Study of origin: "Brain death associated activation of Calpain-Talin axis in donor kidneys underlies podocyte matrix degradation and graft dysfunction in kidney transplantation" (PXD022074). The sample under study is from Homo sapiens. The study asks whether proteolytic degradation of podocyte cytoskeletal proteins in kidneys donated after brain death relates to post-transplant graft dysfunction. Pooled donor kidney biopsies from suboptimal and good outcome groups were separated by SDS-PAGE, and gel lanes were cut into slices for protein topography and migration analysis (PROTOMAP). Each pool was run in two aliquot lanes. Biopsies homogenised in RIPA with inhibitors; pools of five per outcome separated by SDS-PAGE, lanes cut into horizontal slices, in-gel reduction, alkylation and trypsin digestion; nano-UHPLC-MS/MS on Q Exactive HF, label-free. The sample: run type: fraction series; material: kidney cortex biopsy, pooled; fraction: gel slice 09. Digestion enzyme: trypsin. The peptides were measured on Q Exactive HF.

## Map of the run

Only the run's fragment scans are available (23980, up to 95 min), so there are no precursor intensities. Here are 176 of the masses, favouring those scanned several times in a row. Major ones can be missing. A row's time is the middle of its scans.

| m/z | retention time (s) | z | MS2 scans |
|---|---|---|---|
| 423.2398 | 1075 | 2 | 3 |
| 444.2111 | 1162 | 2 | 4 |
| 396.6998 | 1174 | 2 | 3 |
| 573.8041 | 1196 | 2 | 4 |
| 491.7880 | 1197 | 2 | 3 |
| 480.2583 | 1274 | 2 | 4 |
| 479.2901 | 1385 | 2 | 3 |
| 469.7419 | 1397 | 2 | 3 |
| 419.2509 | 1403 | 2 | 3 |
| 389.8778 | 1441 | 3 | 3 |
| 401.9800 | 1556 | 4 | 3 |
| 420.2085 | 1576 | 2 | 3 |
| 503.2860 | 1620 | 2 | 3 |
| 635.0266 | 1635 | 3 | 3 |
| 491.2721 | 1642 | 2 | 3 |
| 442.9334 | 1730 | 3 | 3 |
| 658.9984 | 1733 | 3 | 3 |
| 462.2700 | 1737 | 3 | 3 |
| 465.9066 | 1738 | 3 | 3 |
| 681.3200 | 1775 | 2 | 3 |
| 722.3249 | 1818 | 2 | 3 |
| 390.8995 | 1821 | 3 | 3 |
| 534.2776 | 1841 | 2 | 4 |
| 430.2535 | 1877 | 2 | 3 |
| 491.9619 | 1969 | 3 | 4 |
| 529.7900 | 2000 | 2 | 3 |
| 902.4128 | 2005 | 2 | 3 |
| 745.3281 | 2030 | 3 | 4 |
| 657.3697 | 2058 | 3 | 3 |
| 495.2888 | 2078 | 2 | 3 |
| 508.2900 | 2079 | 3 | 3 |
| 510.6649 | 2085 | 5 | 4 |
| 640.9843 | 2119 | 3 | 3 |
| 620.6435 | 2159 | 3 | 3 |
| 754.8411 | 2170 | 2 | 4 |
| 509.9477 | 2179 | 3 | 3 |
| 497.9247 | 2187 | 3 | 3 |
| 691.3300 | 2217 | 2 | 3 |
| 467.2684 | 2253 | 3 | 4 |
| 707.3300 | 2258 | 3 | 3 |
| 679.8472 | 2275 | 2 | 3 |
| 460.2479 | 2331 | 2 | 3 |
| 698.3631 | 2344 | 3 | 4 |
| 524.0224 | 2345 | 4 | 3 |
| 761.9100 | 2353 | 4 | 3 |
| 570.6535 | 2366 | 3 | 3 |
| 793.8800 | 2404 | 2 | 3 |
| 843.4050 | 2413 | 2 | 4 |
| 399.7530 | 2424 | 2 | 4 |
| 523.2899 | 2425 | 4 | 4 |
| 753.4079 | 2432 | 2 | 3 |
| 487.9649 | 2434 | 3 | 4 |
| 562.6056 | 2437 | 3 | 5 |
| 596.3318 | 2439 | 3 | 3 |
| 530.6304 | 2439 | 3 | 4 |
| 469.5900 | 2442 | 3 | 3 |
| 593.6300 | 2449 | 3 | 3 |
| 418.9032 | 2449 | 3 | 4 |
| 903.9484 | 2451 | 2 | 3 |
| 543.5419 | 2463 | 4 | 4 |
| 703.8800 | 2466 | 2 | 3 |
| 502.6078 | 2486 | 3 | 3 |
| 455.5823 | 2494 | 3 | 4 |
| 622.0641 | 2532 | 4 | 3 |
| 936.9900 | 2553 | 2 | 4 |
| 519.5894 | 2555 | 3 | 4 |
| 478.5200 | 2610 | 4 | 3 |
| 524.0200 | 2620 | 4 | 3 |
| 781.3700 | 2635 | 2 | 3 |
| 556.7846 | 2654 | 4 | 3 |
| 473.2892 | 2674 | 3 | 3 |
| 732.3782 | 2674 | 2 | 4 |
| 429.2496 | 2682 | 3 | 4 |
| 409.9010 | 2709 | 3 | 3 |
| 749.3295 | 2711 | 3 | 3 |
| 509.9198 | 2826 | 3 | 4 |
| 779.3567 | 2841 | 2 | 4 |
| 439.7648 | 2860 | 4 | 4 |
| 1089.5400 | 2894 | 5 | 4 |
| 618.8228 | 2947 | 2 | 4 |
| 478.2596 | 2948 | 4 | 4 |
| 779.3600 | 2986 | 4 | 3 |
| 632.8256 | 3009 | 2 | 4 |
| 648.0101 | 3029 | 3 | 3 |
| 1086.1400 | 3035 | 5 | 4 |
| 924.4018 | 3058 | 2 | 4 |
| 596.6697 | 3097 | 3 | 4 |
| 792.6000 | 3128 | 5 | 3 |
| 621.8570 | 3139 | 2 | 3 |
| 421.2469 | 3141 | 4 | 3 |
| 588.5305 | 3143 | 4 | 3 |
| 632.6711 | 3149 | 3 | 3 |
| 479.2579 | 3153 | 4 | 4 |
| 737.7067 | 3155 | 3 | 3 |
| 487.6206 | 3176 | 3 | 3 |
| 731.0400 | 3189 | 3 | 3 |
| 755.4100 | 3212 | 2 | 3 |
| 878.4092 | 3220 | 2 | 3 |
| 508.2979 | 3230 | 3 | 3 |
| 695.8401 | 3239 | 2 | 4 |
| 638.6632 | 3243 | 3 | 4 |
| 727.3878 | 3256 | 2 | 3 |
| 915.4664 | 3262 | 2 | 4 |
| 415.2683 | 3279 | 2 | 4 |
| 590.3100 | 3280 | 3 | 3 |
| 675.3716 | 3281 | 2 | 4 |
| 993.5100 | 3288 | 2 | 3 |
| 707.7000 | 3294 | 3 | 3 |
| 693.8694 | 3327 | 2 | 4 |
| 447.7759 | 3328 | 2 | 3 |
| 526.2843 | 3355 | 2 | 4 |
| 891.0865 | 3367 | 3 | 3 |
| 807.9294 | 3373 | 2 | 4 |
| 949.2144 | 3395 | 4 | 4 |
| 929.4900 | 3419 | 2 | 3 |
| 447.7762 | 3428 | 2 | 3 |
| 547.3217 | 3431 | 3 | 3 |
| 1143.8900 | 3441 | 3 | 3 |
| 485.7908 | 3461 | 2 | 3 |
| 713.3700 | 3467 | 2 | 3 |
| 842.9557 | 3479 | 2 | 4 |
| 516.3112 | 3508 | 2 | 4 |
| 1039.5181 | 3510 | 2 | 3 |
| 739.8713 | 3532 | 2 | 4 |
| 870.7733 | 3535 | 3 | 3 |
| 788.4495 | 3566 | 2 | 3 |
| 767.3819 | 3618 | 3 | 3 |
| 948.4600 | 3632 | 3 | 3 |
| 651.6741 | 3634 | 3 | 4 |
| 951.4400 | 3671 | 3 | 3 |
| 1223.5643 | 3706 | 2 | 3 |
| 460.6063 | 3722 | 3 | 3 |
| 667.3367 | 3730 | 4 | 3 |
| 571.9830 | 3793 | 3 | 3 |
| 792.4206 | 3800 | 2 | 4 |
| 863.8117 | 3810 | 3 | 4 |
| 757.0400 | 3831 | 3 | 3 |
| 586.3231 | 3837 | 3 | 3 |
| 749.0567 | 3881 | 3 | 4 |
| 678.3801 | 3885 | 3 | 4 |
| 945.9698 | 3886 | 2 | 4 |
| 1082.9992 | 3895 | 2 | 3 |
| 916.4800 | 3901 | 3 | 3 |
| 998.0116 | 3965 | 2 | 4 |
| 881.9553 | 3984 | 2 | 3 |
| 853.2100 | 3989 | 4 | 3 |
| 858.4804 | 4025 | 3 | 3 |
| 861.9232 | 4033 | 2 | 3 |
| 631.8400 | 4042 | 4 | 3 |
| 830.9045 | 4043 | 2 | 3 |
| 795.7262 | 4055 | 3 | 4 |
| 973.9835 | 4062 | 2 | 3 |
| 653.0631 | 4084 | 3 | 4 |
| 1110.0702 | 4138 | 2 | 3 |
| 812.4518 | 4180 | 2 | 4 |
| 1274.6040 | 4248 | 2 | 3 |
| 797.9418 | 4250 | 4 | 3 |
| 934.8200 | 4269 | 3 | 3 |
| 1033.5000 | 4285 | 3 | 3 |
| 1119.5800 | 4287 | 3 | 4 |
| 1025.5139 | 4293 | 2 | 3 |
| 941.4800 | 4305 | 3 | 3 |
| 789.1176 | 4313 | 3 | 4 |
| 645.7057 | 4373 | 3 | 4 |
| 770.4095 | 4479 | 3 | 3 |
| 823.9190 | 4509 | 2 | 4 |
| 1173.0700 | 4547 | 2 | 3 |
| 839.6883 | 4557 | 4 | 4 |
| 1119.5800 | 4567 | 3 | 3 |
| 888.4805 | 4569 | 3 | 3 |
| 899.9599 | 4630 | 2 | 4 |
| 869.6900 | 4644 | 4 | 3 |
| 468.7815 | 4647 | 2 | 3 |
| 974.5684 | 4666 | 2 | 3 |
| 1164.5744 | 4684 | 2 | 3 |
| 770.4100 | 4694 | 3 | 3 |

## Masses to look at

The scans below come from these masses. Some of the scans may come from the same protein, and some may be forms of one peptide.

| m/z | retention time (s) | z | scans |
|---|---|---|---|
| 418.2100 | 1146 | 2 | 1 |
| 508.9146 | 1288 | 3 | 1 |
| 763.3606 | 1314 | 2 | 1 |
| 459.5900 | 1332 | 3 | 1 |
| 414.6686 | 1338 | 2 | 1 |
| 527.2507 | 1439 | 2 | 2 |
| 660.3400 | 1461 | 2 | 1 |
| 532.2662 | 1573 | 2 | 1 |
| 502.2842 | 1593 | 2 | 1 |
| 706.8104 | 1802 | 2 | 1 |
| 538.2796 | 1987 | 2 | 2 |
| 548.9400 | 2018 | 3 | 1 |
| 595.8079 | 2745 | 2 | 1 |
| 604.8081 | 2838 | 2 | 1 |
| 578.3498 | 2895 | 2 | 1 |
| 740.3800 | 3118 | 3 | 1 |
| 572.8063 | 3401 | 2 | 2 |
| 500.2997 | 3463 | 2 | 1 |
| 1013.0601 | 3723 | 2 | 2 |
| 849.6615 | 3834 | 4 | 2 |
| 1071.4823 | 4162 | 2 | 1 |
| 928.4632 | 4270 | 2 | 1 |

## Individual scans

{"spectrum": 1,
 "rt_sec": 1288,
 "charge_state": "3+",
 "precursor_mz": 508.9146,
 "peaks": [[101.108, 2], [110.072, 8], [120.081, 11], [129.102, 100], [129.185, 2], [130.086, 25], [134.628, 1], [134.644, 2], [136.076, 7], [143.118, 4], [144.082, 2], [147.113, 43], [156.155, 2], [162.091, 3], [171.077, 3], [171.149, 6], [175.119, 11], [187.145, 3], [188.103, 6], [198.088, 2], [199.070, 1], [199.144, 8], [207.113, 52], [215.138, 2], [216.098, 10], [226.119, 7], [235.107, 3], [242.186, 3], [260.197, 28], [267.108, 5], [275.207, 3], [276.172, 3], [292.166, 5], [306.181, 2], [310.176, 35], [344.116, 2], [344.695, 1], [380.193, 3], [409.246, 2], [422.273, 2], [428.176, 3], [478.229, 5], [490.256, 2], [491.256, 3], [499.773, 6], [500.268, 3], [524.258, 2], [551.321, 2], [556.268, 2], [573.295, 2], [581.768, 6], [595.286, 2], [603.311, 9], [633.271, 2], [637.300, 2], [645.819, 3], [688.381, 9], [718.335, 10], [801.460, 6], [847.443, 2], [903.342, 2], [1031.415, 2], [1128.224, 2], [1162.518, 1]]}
Identified fragments:
147.113  y1 +K
260.197  y2 +L
603.311  y6
718.335  y7 +D
524.258  y10^2 +SNK
1162.518  y11 +D
581.768  y11^2
645.819  y12^2 +K
235.107  b2 +SF
478.229  b4 +KD
633.271  b12^2
129.102  y1-H2O
130.086  y1-NH3
242.186  y2-H2O
637.300  y12-NH3^2
207.113  a2
101.108  immonium K
120.081  immonium F
Suggested sequence: SFKDSNKDGNGDLK (prob. 99%)
Protein: Amino acid transporter heavy chain SLC3A1 (SLC3A1, Q07837)

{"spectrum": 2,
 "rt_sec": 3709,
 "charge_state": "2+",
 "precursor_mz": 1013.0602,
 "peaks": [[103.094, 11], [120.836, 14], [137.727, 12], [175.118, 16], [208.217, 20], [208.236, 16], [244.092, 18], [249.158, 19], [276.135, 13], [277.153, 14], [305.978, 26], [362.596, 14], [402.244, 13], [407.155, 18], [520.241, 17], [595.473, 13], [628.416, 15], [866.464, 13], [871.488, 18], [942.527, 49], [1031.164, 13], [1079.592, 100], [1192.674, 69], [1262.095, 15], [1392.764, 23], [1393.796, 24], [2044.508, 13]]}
Identified fragments:
175.118  y1 +R
402.244  y3 +LN
628.416  y5 +LL
871.488  y7 +NE
942.527  y8 +A
1079.592  y9 +H
1192.674  y10 +L
1392.764  y12 +SL
277.153  b2 +LY
520.241  b4 +QD
866.464  y15-NH3^2
249.158  a2
244.092  QD internal
407.155  YQD internal
Suggested sequence: LYQDLSLLHANELLLNR (prob. 99%)
Protein: Amino acid transporter heavy chain SLC3A1 (SLC3A1, Q07837)

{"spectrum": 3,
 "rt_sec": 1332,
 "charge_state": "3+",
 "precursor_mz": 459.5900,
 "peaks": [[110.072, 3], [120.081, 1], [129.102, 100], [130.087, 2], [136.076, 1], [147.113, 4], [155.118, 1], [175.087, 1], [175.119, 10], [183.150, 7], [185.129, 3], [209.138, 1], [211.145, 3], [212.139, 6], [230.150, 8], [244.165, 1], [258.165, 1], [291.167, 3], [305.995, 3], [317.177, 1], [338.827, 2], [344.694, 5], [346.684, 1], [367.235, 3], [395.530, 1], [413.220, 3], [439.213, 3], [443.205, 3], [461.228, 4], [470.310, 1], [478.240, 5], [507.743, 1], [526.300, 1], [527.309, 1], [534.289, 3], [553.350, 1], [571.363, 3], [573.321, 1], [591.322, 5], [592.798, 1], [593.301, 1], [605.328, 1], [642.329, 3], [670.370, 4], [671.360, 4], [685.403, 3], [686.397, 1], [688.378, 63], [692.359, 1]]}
Identified fragments:
147.113  y1 +K
291.167  y3 +GS
534.289  y5 +DK
605.328  y6 +A
692.359  y7 +S
346.684  y7^2
470.310  b4
571.363  b5 +T
685.403  b6 +N
129.102  y1-H2O
130.087  y1-NH3
553.350  b5-H2O
Suggested sequence: IRLSTNSADKGSK (prob. 90%)
Protein: Amino acid transporter heavy chain SLC3A1 (SLC3A1, Q07837)

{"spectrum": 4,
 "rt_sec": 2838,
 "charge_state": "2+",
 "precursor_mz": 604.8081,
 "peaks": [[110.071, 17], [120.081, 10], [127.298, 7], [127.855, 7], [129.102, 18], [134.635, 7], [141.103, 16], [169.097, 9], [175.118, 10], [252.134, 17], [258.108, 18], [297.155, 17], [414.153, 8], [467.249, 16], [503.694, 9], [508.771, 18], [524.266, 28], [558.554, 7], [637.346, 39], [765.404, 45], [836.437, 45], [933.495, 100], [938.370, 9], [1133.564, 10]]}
Identified fragments:
175.118  y1 +R
524.266  y4 +AFM
637.346  y5 +L
765.404  y6 +Q
836.437  y7 +A
933.495  y8 +P
467.249  y8^2
508.771  y9-H2O^2
258.108  b3-H2O
141.103  PA-CO internal
169.097  PA internal
297.155  PAQ internal
120.081  immonium F
Suggested sequence: SSTPAQLAFMR (prob. 99%)
Protein: Host cell factor 1 (HCFC1, P51610)

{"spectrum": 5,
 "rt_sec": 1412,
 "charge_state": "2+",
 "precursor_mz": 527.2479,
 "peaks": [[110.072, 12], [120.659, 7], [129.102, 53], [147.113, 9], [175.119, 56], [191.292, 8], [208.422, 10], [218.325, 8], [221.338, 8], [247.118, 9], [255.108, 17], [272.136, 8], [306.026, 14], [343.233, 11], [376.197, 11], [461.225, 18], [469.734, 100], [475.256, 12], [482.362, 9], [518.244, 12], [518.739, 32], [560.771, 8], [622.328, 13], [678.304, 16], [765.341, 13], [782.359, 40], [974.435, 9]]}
Identified fragments:
175.119  y1 +R
376.197  y3 +SN
475.256  y4 +V
622.328  y5 +F
782.359  y6 +C[+57.0215]
469.734  y7^2 +R
272.136  b2 +DR
678.304  b5 +C[+57.0215]FV
765.341  b6 +S
461.225  y7-NH3^2
255.108  b2-NH3
518.244  prec-H2O^2
518.739  prec-NH3^2
Suggested sequence: DRC[+57.0215]FVSNR (prob. 99%)
Protein: Amino acid transporter heavy chain SLC3A1 (SLC3A1, Q07837)

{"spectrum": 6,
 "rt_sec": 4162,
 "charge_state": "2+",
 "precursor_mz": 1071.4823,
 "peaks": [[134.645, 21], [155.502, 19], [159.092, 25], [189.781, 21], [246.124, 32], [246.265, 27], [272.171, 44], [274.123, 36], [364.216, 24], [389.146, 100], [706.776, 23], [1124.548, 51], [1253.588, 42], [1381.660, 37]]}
Identified fragments:
272.171  y2 +PR
1124.548  y9
1253.588  y10 +E
1381.660  y11 +Q
274.123  b2 +C[+57.0215]L
389.146  b3 +D
246.124  a2
159.092  immonium W
Suggested sequence: C[+57.0215]LDWWQEGPMYQIYPR (prob. 90%)
Protein: Amino acid transporter heavy chain SLC3A1 (SLC3A1, Q07837)

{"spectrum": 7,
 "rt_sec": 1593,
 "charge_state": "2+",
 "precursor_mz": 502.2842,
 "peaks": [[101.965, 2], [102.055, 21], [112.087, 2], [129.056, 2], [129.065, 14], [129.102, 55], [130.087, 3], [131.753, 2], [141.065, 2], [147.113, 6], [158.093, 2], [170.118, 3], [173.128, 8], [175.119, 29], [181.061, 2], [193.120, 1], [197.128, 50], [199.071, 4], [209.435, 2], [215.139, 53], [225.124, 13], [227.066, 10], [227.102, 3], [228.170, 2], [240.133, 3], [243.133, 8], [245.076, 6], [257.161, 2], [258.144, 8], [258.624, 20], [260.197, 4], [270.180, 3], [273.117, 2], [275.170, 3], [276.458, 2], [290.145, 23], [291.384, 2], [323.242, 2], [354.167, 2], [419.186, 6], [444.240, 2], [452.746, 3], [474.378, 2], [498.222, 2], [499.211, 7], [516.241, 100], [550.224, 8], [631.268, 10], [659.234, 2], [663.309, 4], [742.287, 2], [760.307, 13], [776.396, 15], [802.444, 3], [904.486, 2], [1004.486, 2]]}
Identified fragments:
147.113  y1 +K
275.170  y2 +Q
550.224  y4 +C[+57.0215]D
663.309  y5 +L
776.396  y6 +L
904.486  y7 +K
452.746  y7^2
228.170  b2 +VK
129.102  y1-H2O
130.087  y1-NH3
257.161  y2-H2O
258.144  y2-NH3
444.240  y7-NH3^2
323.242  b3-H2O
Suggested sequence: VKLLC[+57.0215]DQK (prob. 90%)
Protein: Nuclear pore complex protein Nup88 (NUP88, Q99567)
Likely co-fragmented peptide: EIEDPEDR (2+, m/z 501.72): y1 175.119, b2 243.133, y2 290.145, y3 419.186, y4 516.241, y5 631.268, y6 760.307

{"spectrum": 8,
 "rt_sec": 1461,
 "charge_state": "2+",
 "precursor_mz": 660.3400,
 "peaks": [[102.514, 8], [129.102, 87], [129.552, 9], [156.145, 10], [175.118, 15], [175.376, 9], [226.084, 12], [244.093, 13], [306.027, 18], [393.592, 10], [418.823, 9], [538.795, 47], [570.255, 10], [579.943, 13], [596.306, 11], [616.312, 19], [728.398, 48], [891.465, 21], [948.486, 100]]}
Identified fragments:
175.118  y1 +R
728.398  y7
891.465  y8 +Y
948.486  y9 +G
538.795  y10^2 +K
244.093  b2 +NE
226.084  b2-H2O
Suggested sequence: NEKGYGPATQVR (prob. 90%)
Protein: Host cell factor 1 (HCFC1, P51610) (or a close relative)

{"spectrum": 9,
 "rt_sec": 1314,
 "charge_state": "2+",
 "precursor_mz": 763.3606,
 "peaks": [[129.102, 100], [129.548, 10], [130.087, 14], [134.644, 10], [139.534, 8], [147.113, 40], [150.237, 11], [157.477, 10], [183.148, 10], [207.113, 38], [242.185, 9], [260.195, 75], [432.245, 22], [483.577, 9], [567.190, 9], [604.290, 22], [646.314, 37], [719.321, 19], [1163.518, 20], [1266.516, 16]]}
Relative to scan 1, the neutral mass is about 0.98 Da heavier. Recurring here: that scan's y1 and y2. Shifted by that mass, divided by the ion's charge: that scan's y6 to 604.290, y7 to 719.321, y11 to 1163.518, y12^2 to 646.314.
Identified fragments:
147.113  y1 +K
260.195  y2 +L
432.245  y4 +GD
604.290  y6 +GN[+0.9840]
719.321  y7 +D
1163.518  y11
646.314  y12^2 +K
1266.516  b12
129.102  y1-H2O
130.087  y1-NH3
242.185  y2-H2O
207.113  a2
Suggested sequence: SFKDSNKDGN[+0.9840]GDLK (prob. 98%)
Protein: Amino acid transporter heavy chain SLC3A1 (SLC3A1, Q07837)

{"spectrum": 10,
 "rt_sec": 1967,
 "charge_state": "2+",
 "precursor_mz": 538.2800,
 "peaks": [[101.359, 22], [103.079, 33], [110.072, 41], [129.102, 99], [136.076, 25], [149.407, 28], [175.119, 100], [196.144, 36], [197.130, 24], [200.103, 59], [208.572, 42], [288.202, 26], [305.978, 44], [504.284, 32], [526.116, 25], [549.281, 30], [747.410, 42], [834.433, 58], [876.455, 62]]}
Identified fragments:
175.119  y1 +R
549.281  y5
747.410  y7 +VV
876.455  y8 +E
200.103  b2 +AQ
Suggested sequence: AQEVVMSGVR (prob. 90%)
Protein: Lysyl oxidase homolog 4 (LOXL4, Q96JB6)

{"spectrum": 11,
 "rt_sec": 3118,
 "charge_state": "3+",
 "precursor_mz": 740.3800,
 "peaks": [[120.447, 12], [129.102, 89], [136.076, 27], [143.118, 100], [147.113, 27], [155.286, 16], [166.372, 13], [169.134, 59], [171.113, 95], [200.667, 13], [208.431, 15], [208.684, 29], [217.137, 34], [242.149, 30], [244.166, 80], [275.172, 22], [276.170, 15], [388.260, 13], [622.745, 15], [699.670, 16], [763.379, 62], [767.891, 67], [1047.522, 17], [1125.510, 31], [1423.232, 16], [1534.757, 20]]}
Identified fragments:
147.113  y1 +K
244.166  y2 +P
763.379  y7
1047.522  y10 +GVQ
1534.757  y14
767.891  y14^2
171.113  b2 +GI
129.102  y1-H2O
143.118  a2
276.170  FK internal
136.076  immonium Y
Suggested sequence: GILGSQEPDFKGVQPYAGMPK (prob. 90%)
Protein: Amino acid transporter heavy chain SLC3A1 (SLC3A1, Q07837)

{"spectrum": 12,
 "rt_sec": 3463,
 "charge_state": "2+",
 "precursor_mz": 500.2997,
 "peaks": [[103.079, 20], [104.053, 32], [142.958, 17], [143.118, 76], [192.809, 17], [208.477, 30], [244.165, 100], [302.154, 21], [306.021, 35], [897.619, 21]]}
Identified fragments:
244.165  y2 +PK
302.154  b3 +GLM
143.118  a2
104.053  immonium M
Suggested sequence: GLMVLELPK (prob. 90%)
Protein: Nuclear pore complex protein Nup88 (NUP88, Q99567)

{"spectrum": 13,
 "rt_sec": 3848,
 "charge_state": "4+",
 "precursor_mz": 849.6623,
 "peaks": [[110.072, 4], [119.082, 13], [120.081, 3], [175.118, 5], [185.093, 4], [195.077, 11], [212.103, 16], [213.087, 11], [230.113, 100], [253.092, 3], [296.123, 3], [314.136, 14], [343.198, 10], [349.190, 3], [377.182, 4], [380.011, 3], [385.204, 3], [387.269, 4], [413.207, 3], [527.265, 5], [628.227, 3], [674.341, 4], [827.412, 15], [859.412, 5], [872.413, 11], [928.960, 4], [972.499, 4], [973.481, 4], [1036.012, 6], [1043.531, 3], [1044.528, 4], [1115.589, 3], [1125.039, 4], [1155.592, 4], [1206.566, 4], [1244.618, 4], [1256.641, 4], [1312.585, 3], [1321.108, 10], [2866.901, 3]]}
Identified fragments:
175.118  y1 +R
387.269  y3 +IV
827.412  y7
1155.592  y10 +TQV
1256.641  y11 +T
1125.039  y19^2
1206.566  y20^2 +Y
1321.108  y22^2 +TQ
230.113  b2 +TQ
343.198  b3 +I
212.103  b2-H2O
213.087  b2-NH3
253.092  HD internal
296.123  PDT-H2O internal
314.136  PDT internal
110.072  immonium H
120.081  immonium F
Suggested sequence: TQIPDTVTQYSELYHDFTTTQVGMHDIVR (prob. 90%)
Protein: Amino acid transporter heavy chain SLC3A1 (SLC3A1, Q07837)

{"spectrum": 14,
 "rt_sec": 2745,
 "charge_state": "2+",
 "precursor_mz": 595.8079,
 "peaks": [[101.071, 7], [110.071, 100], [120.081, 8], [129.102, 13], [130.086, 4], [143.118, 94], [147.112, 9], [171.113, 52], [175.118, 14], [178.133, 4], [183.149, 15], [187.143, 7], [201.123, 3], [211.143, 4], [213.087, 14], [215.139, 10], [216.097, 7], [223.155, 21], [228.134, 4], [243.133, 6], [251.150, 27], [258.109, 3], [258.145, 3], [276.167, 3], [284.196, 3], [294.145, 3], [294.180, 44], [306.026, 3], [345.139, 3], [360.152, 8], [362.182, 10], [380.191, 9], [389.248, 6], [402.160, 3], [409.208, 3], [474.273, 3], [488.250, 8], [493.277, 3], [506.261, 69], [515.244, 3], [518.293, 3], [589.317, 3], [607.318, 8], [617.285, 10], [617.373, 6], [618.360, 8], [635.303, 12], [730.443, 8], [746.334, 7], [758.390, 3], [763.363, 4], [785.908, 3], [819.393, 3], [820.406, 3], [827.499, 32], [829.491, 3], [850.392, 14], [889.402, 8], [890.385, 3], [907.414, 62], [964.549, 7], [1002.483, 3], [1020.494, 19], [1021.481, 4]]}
Identified fragments:
147.112  y1 +K
294.180  y2 +F
409.208  y3 +D
506.261  y4 +P
635.303  y5 +E
763.363  y6 +Q
850.392  y7 +S
907.414  y8 +G
1020.494  y9 +L
171.113  b2 +GI
284.196  b3 +L
129.102  y1-H2O
130.086  y1-NH3
488.250  y4-H2O
746.334  y6-NH3
889.402  y8-H2O
890.385  y8-NH3
1002.483  y9-H2O
143.118  a2
213.087  PD internal
216.097  SQ internal
258.109  QE internal
258.145  LGS internal
345.139  SQE internal
360.152  PDF internal
402.160  GSQE internal
101.071  immonium Q
120.081  immonium F
Suggested sequence: GILGSQEPDFK (prob. 99%)
Protein: Amino acid transporter heavy chain SLC3A1 (SLC3A1, Q07837)
Likely co-fragmented peptide: HLEINPDHPIVETLR (3+, m/z 594.99): y1 175.118, b2 251.150, b3 380.191, y3 389.248, b4 493.277, y4 518.293, b5 607.318, y6 730.443, b7 819.393, y7 827.499

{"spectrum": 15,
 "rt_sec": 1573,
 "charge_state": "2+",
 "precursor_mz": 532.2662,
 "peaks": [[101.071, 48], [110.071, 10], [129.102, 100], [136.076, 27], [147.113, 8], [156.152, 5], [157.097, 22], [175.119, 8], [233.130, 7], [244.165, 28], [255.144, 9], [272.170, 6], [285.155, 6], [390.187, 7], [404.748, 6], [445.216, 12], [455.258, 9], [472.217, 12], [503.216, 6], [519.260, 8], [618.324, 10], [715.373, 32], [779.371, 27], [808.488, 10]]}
Identified fragments:
147.113  y1 +K
244.165  y2 +P
519.260  y5 +AGM[+15.9949]
779.371  y7 +PY
390.187  y7^2
157.097  b2 +GV
285.155  b3 +Q
455.258  y5-CH4SO
618.324  y6-CH4SO
715.373  y7-CH4SO
129.102  a2
101.071  immonium Q
136.076  immonium Y
Suggested sequence: GVQPYAGM[+15.9949]PK (prob. 99%)
Protein: Amino acid transporter heavy chain SLC3A1 (SLC3A1, Q07837)

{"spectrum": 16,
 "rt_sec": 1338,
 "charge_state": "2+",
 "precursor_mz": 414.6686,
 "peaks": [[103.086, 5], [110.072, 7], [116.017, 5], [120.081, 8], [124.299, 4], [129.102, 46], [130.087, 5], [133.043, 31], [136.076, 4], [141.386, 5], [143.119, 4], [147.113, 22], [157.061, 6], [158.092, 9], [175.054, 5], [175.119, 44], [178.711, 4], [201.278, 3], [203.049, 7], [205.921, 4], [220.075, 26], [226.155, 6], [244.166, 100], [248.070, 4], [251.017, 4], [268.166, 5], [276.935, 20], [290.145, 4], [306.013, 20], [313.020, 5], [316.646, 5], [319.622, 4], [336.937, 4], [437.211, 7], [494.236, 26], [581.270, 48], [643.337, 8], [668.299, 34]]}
Identified fragments:
175.119  y1 +R
290.145  y2 +D
437.211  y3 +F
494.236  y4 +G
581.270  y5 +S
668.299  y6 +S
248.070  b2 +C[+57.0215]S
158.092  y1-NH3
133.043  a1
220.075  a2
120.081  immonium F
Suggested sequence: C[+57.0215]SSGFDR (prob. 99%)
Protein: Plexin domain-containing protein 2 (PLXDC2, Q6UX71) (or a close relative)

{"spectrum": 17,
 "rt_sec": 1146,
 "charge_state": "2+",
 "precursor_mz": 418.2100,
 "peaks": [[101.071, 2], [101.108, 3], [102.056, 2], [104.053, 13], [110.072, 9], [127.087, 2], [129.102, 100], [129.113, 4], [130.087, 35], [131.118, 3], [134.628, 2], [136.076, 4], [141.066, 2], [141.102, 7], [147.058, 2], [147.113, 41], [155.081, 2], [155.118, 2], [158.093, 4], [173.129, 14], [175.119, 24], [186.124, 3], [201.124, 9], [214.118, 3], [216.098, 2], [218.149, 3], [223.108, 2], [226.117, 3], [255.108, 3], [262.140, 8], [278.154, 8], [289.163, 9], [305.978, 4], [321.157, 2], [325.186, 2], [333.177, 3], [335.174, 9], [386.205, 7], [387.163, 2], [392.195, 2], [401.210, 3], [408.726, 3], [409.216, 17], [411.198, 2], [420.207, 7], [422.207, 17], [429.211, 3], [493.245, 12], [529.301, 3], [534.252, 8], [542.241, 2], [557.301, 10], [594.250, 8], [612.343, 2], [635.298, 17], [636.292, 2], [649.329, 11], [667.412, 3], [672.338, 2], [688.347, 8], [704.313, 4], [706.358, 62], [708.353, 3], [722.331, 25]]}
Identified fragments:
147.113  y1 +K
262.140  y2 +D
333.177  y3 +A
420.207  y4 +S
534.252  y5 +N
635.298  y6 +T
722.331  y7 +S
201.124  b2 +LS
129.102  y1-H2O
130.087  y1-NH3
173.129  a2
101.108  immonium K
Suggested sequence: LSTNSADK (prob. 99%)
Protein: Amino acid transporter heavy chain SLC3A1 (SLC3A1, Q07837)

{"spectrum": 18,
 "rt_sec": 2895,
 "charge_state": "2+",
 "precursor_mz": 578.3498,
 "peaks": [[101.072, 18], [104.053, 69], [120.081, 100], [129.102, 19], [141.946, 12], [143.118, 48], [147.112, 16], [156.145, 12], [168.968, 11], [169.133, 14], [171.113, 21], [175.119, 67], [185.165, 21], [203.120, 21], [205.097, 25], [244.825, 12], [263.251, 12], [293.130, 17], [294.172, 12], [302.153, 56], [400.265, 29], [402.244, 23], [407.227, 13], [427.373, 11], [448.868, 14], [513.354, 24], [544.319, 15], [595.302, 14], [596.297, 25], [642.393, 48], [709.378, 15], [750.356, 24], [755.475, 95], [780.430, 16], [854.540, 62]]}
Identified fragments:
175.119  y1 +R
400.265  y3 +PK
513.354  y4 +L
642.393  y5 +E
755.475  y6 +L
854.540  y7 +V
171.113  b2 +GL
302.153  b3 +M
143.118  a2
104.053  immonium M
Suggested sequence: GLMVLELPKR (prob. 99%)
Protein: Nuclear pore complex protein Nup88 (NUP88, Q99567)

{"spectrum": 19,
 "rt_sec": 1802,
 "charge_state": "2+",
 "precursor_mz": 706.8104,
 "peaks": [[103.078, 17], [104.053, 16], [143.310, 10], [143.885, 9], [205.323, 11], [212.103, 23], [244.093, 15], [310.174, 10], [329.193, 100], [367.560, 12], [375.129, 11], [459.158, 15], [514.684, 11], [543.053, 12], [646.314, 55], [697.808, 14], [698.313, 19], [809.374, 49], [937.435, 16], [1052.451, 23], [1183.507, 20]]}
Identified fragments:
329.193  y3 +PGR
646.314  y6 +STE
809.374  y7 +Y
937.435  y8 +Q
1052.451  y9 +D
1183.507  y10 +M
212.103  b2-H2O
459.158  b4-NH3
697.808  prec-H2O^2
244.093  DQ internal
375.129  MDQ internal
104.053  immonium M
698.313  prec-H2O^2 M+1
Suggested sequence: QTMDQYSTEPGR (prob. 99%)
Protein: Amino acid transporter heavy chain SLC3A1 (SLC3A1, Q07837)

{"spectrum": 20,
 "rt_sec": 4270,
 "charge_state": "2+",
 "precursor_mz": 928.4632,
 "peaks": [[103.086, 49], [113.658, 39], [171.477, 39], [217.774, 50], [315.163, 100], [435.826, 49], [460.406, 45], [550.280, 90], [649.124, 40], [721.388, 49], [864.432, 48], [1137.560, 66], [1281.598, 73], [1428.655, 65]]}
Identified fragments:
550.280  y4
864.432  y7 +SVQ
1137.560  y9 +SW
1281.598  y11 +GS
1428.655  y12 +F
315.163  b3 +SLN
Suggested sequence: SLNIFGSSWSVQPMFR (prob. 90%)
Protein: V-type proton ATPase 116 kDa subunit a 4 (ATP6V0A4, Q9HBG4)

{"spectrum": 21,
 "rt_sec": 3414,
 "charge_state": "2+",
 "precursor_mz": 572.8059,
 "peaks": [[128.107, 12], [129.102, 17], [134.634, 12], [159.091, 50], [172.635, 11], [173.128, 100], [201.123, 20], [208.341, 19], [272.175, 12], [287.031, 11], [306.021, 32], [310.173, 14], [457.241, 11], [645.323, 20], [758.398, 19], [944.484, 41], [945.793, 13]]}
Identified fragments:
310.173  y2 +YK
457.241  y3 +F
645.323  y5 +TS
758.398  y6 +I
944.484  y7 +W
201.123  b2 +TV
129.102  y1-H2O
173.128  a2
159.091  immonium W
Suggested sequence: TVWITSFYK (prob. 99%)
Protein: Amino acid transporter heavy chain SLC3A1 (SLC3A1, Q07837)

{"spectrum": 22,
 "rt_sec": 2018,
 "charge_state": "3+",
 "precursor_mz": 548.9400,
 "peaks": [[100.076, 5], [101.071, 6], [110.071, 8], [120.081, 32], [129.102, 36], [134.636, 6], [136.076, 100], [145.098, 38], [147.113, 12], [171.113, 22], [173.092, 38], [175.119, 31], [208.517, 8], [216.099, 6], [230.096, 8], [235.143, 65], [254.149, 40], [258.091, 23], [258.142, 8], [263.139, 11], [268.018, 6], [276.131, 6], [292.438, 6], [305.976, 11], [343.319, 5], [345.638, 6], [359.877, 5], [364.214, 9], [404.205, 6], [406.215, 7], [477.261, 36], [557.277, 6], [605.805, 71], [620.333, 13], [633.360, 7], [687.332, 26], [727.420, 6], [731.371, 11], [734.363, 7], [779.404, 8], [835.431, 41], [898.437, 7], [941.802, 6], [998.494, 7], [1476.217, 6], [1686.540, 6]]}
Identified fragments:
175.119  y1 +R
727.420  y6
364.214  y6^2
477.261  y8^2 +PE
557.277  y9^2 +C[+57.0215]
605.805  y10^2 +P
687.332  y11^2 +Y
173.092  b2 +AT
254.149  b3-H2O
145.098  a2
171.113  AV internal
230.096  PC[+57.0215]-CO internal
235.143  VY-CO internal
258.091  PC[+57.0215] internal
263.139  VY internal
136.076  immonium Y
Suggested sequence: ATVYPC[+57.0215]PEPAVERR (prob. 90%)
Protein: V-type proton ATPase 116 kDa subunit a 4 (ATP6V0A4, Q9HBG4)

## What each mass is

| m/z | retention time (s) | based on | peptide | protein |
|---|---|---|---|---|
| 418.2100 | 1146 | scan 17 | LSTNSADK | SLC3A1 |
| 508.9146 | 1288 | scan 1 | SFKDSNKDGNGDLK | SLC3A1 |
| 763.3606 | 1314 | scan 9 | SFKDSNKDGN[+0.9840]GDLK | SLC3A1 |
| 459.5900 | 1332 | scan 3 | IRLSTNSADKGSK | SLC3A1 |
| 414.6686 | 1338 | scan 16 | C[+57.0215]SSGFDR | PLXDC2 (or a close relative) |
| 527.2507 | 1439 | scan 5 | DRC[+57.0215]FVSNR | SLC3A1 |
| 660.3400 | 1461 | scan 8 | NEKGYGPATQVR | HCFC1 (or a close relative) |
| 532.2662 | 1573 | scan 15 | GVQPYAGM[+15.9949]PK | SLC3A1 |
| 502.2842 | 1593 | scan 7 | VKLLC[+57.0215]DQK | NUP88 |
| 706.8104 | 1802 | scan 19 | QTMDQYSTEPGR | SLC3A1 |
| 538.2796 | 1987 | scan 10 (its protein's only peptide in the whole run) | AQEVVMSGVR | LOXL4 (rests on one peptide) |
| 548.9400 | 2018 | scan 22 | ATVYPC[+57.0215]PEPAVERR | ATP6V0A4 |
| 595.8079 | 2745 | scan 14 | GILGSQEPDFK | SLC3A1 |
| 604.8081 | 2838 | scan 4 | SSTPAQLAFMR | HCFC1 |
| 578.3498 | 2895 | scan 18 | GLMVLELPKR | NUP88 |
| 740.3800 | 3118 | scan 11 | GILGSQEPDFKGVQPYAGMPK | SLC3A1 |
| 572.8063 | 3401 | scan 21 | TVWITSFYK | SLC3A1 |
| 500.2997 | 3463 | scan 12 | GLMVLELPK | NUP88 |
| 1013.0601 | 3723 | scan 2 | LYQDLSLLHANELLLNR | SLC3A1 |
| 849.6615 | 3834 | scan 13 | TQIPDTVTQYSELYHDFTTTQVGMHDIVR | SLC3A1 |
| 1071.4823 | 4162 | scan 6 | C[+57.0215]LDWWQEGPMYQIYPR | SLC3A1 |
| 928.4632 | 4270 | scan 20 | SLNIFGSSWSVQPMFR | ATP6V0A4 |

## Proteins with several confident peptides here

- Scans 1, 2, 3, 5, 6, 9, 11, 13, 14, 15, 17, 19 and 21: 12 peptides of Amino acid transporter heavy chain SLC3A1 (SLC3A1, Q07837). These scans cover residues 50-70, 114-143, 159-167, 334-362, 366-377, 551-567, 620-632 and 664-671 of its 685 residues.
- Scans 4 and 8: 2 peptides of Host cell factor 1 (HCFC1, P51610). These scans cover residues 1940-1950 and 1987-1998 of its 2035 residues. 1 of the peptides could also come from a close relative.
- Scans 7, 12 and 18: 3 peptides of Nuclear pore complex protein Nup88 (NUP88, Q99567). These scans cover residues 130-139 and 591-598 of its 741 residues.
- Scans 20 and 22: 2 peptides of V-type proton ATPase 116 kDa subunit a 4 (ATP6V0A4, Q9HBG4). These scans cover residues 244-257 and 473-488 of its 840 residues.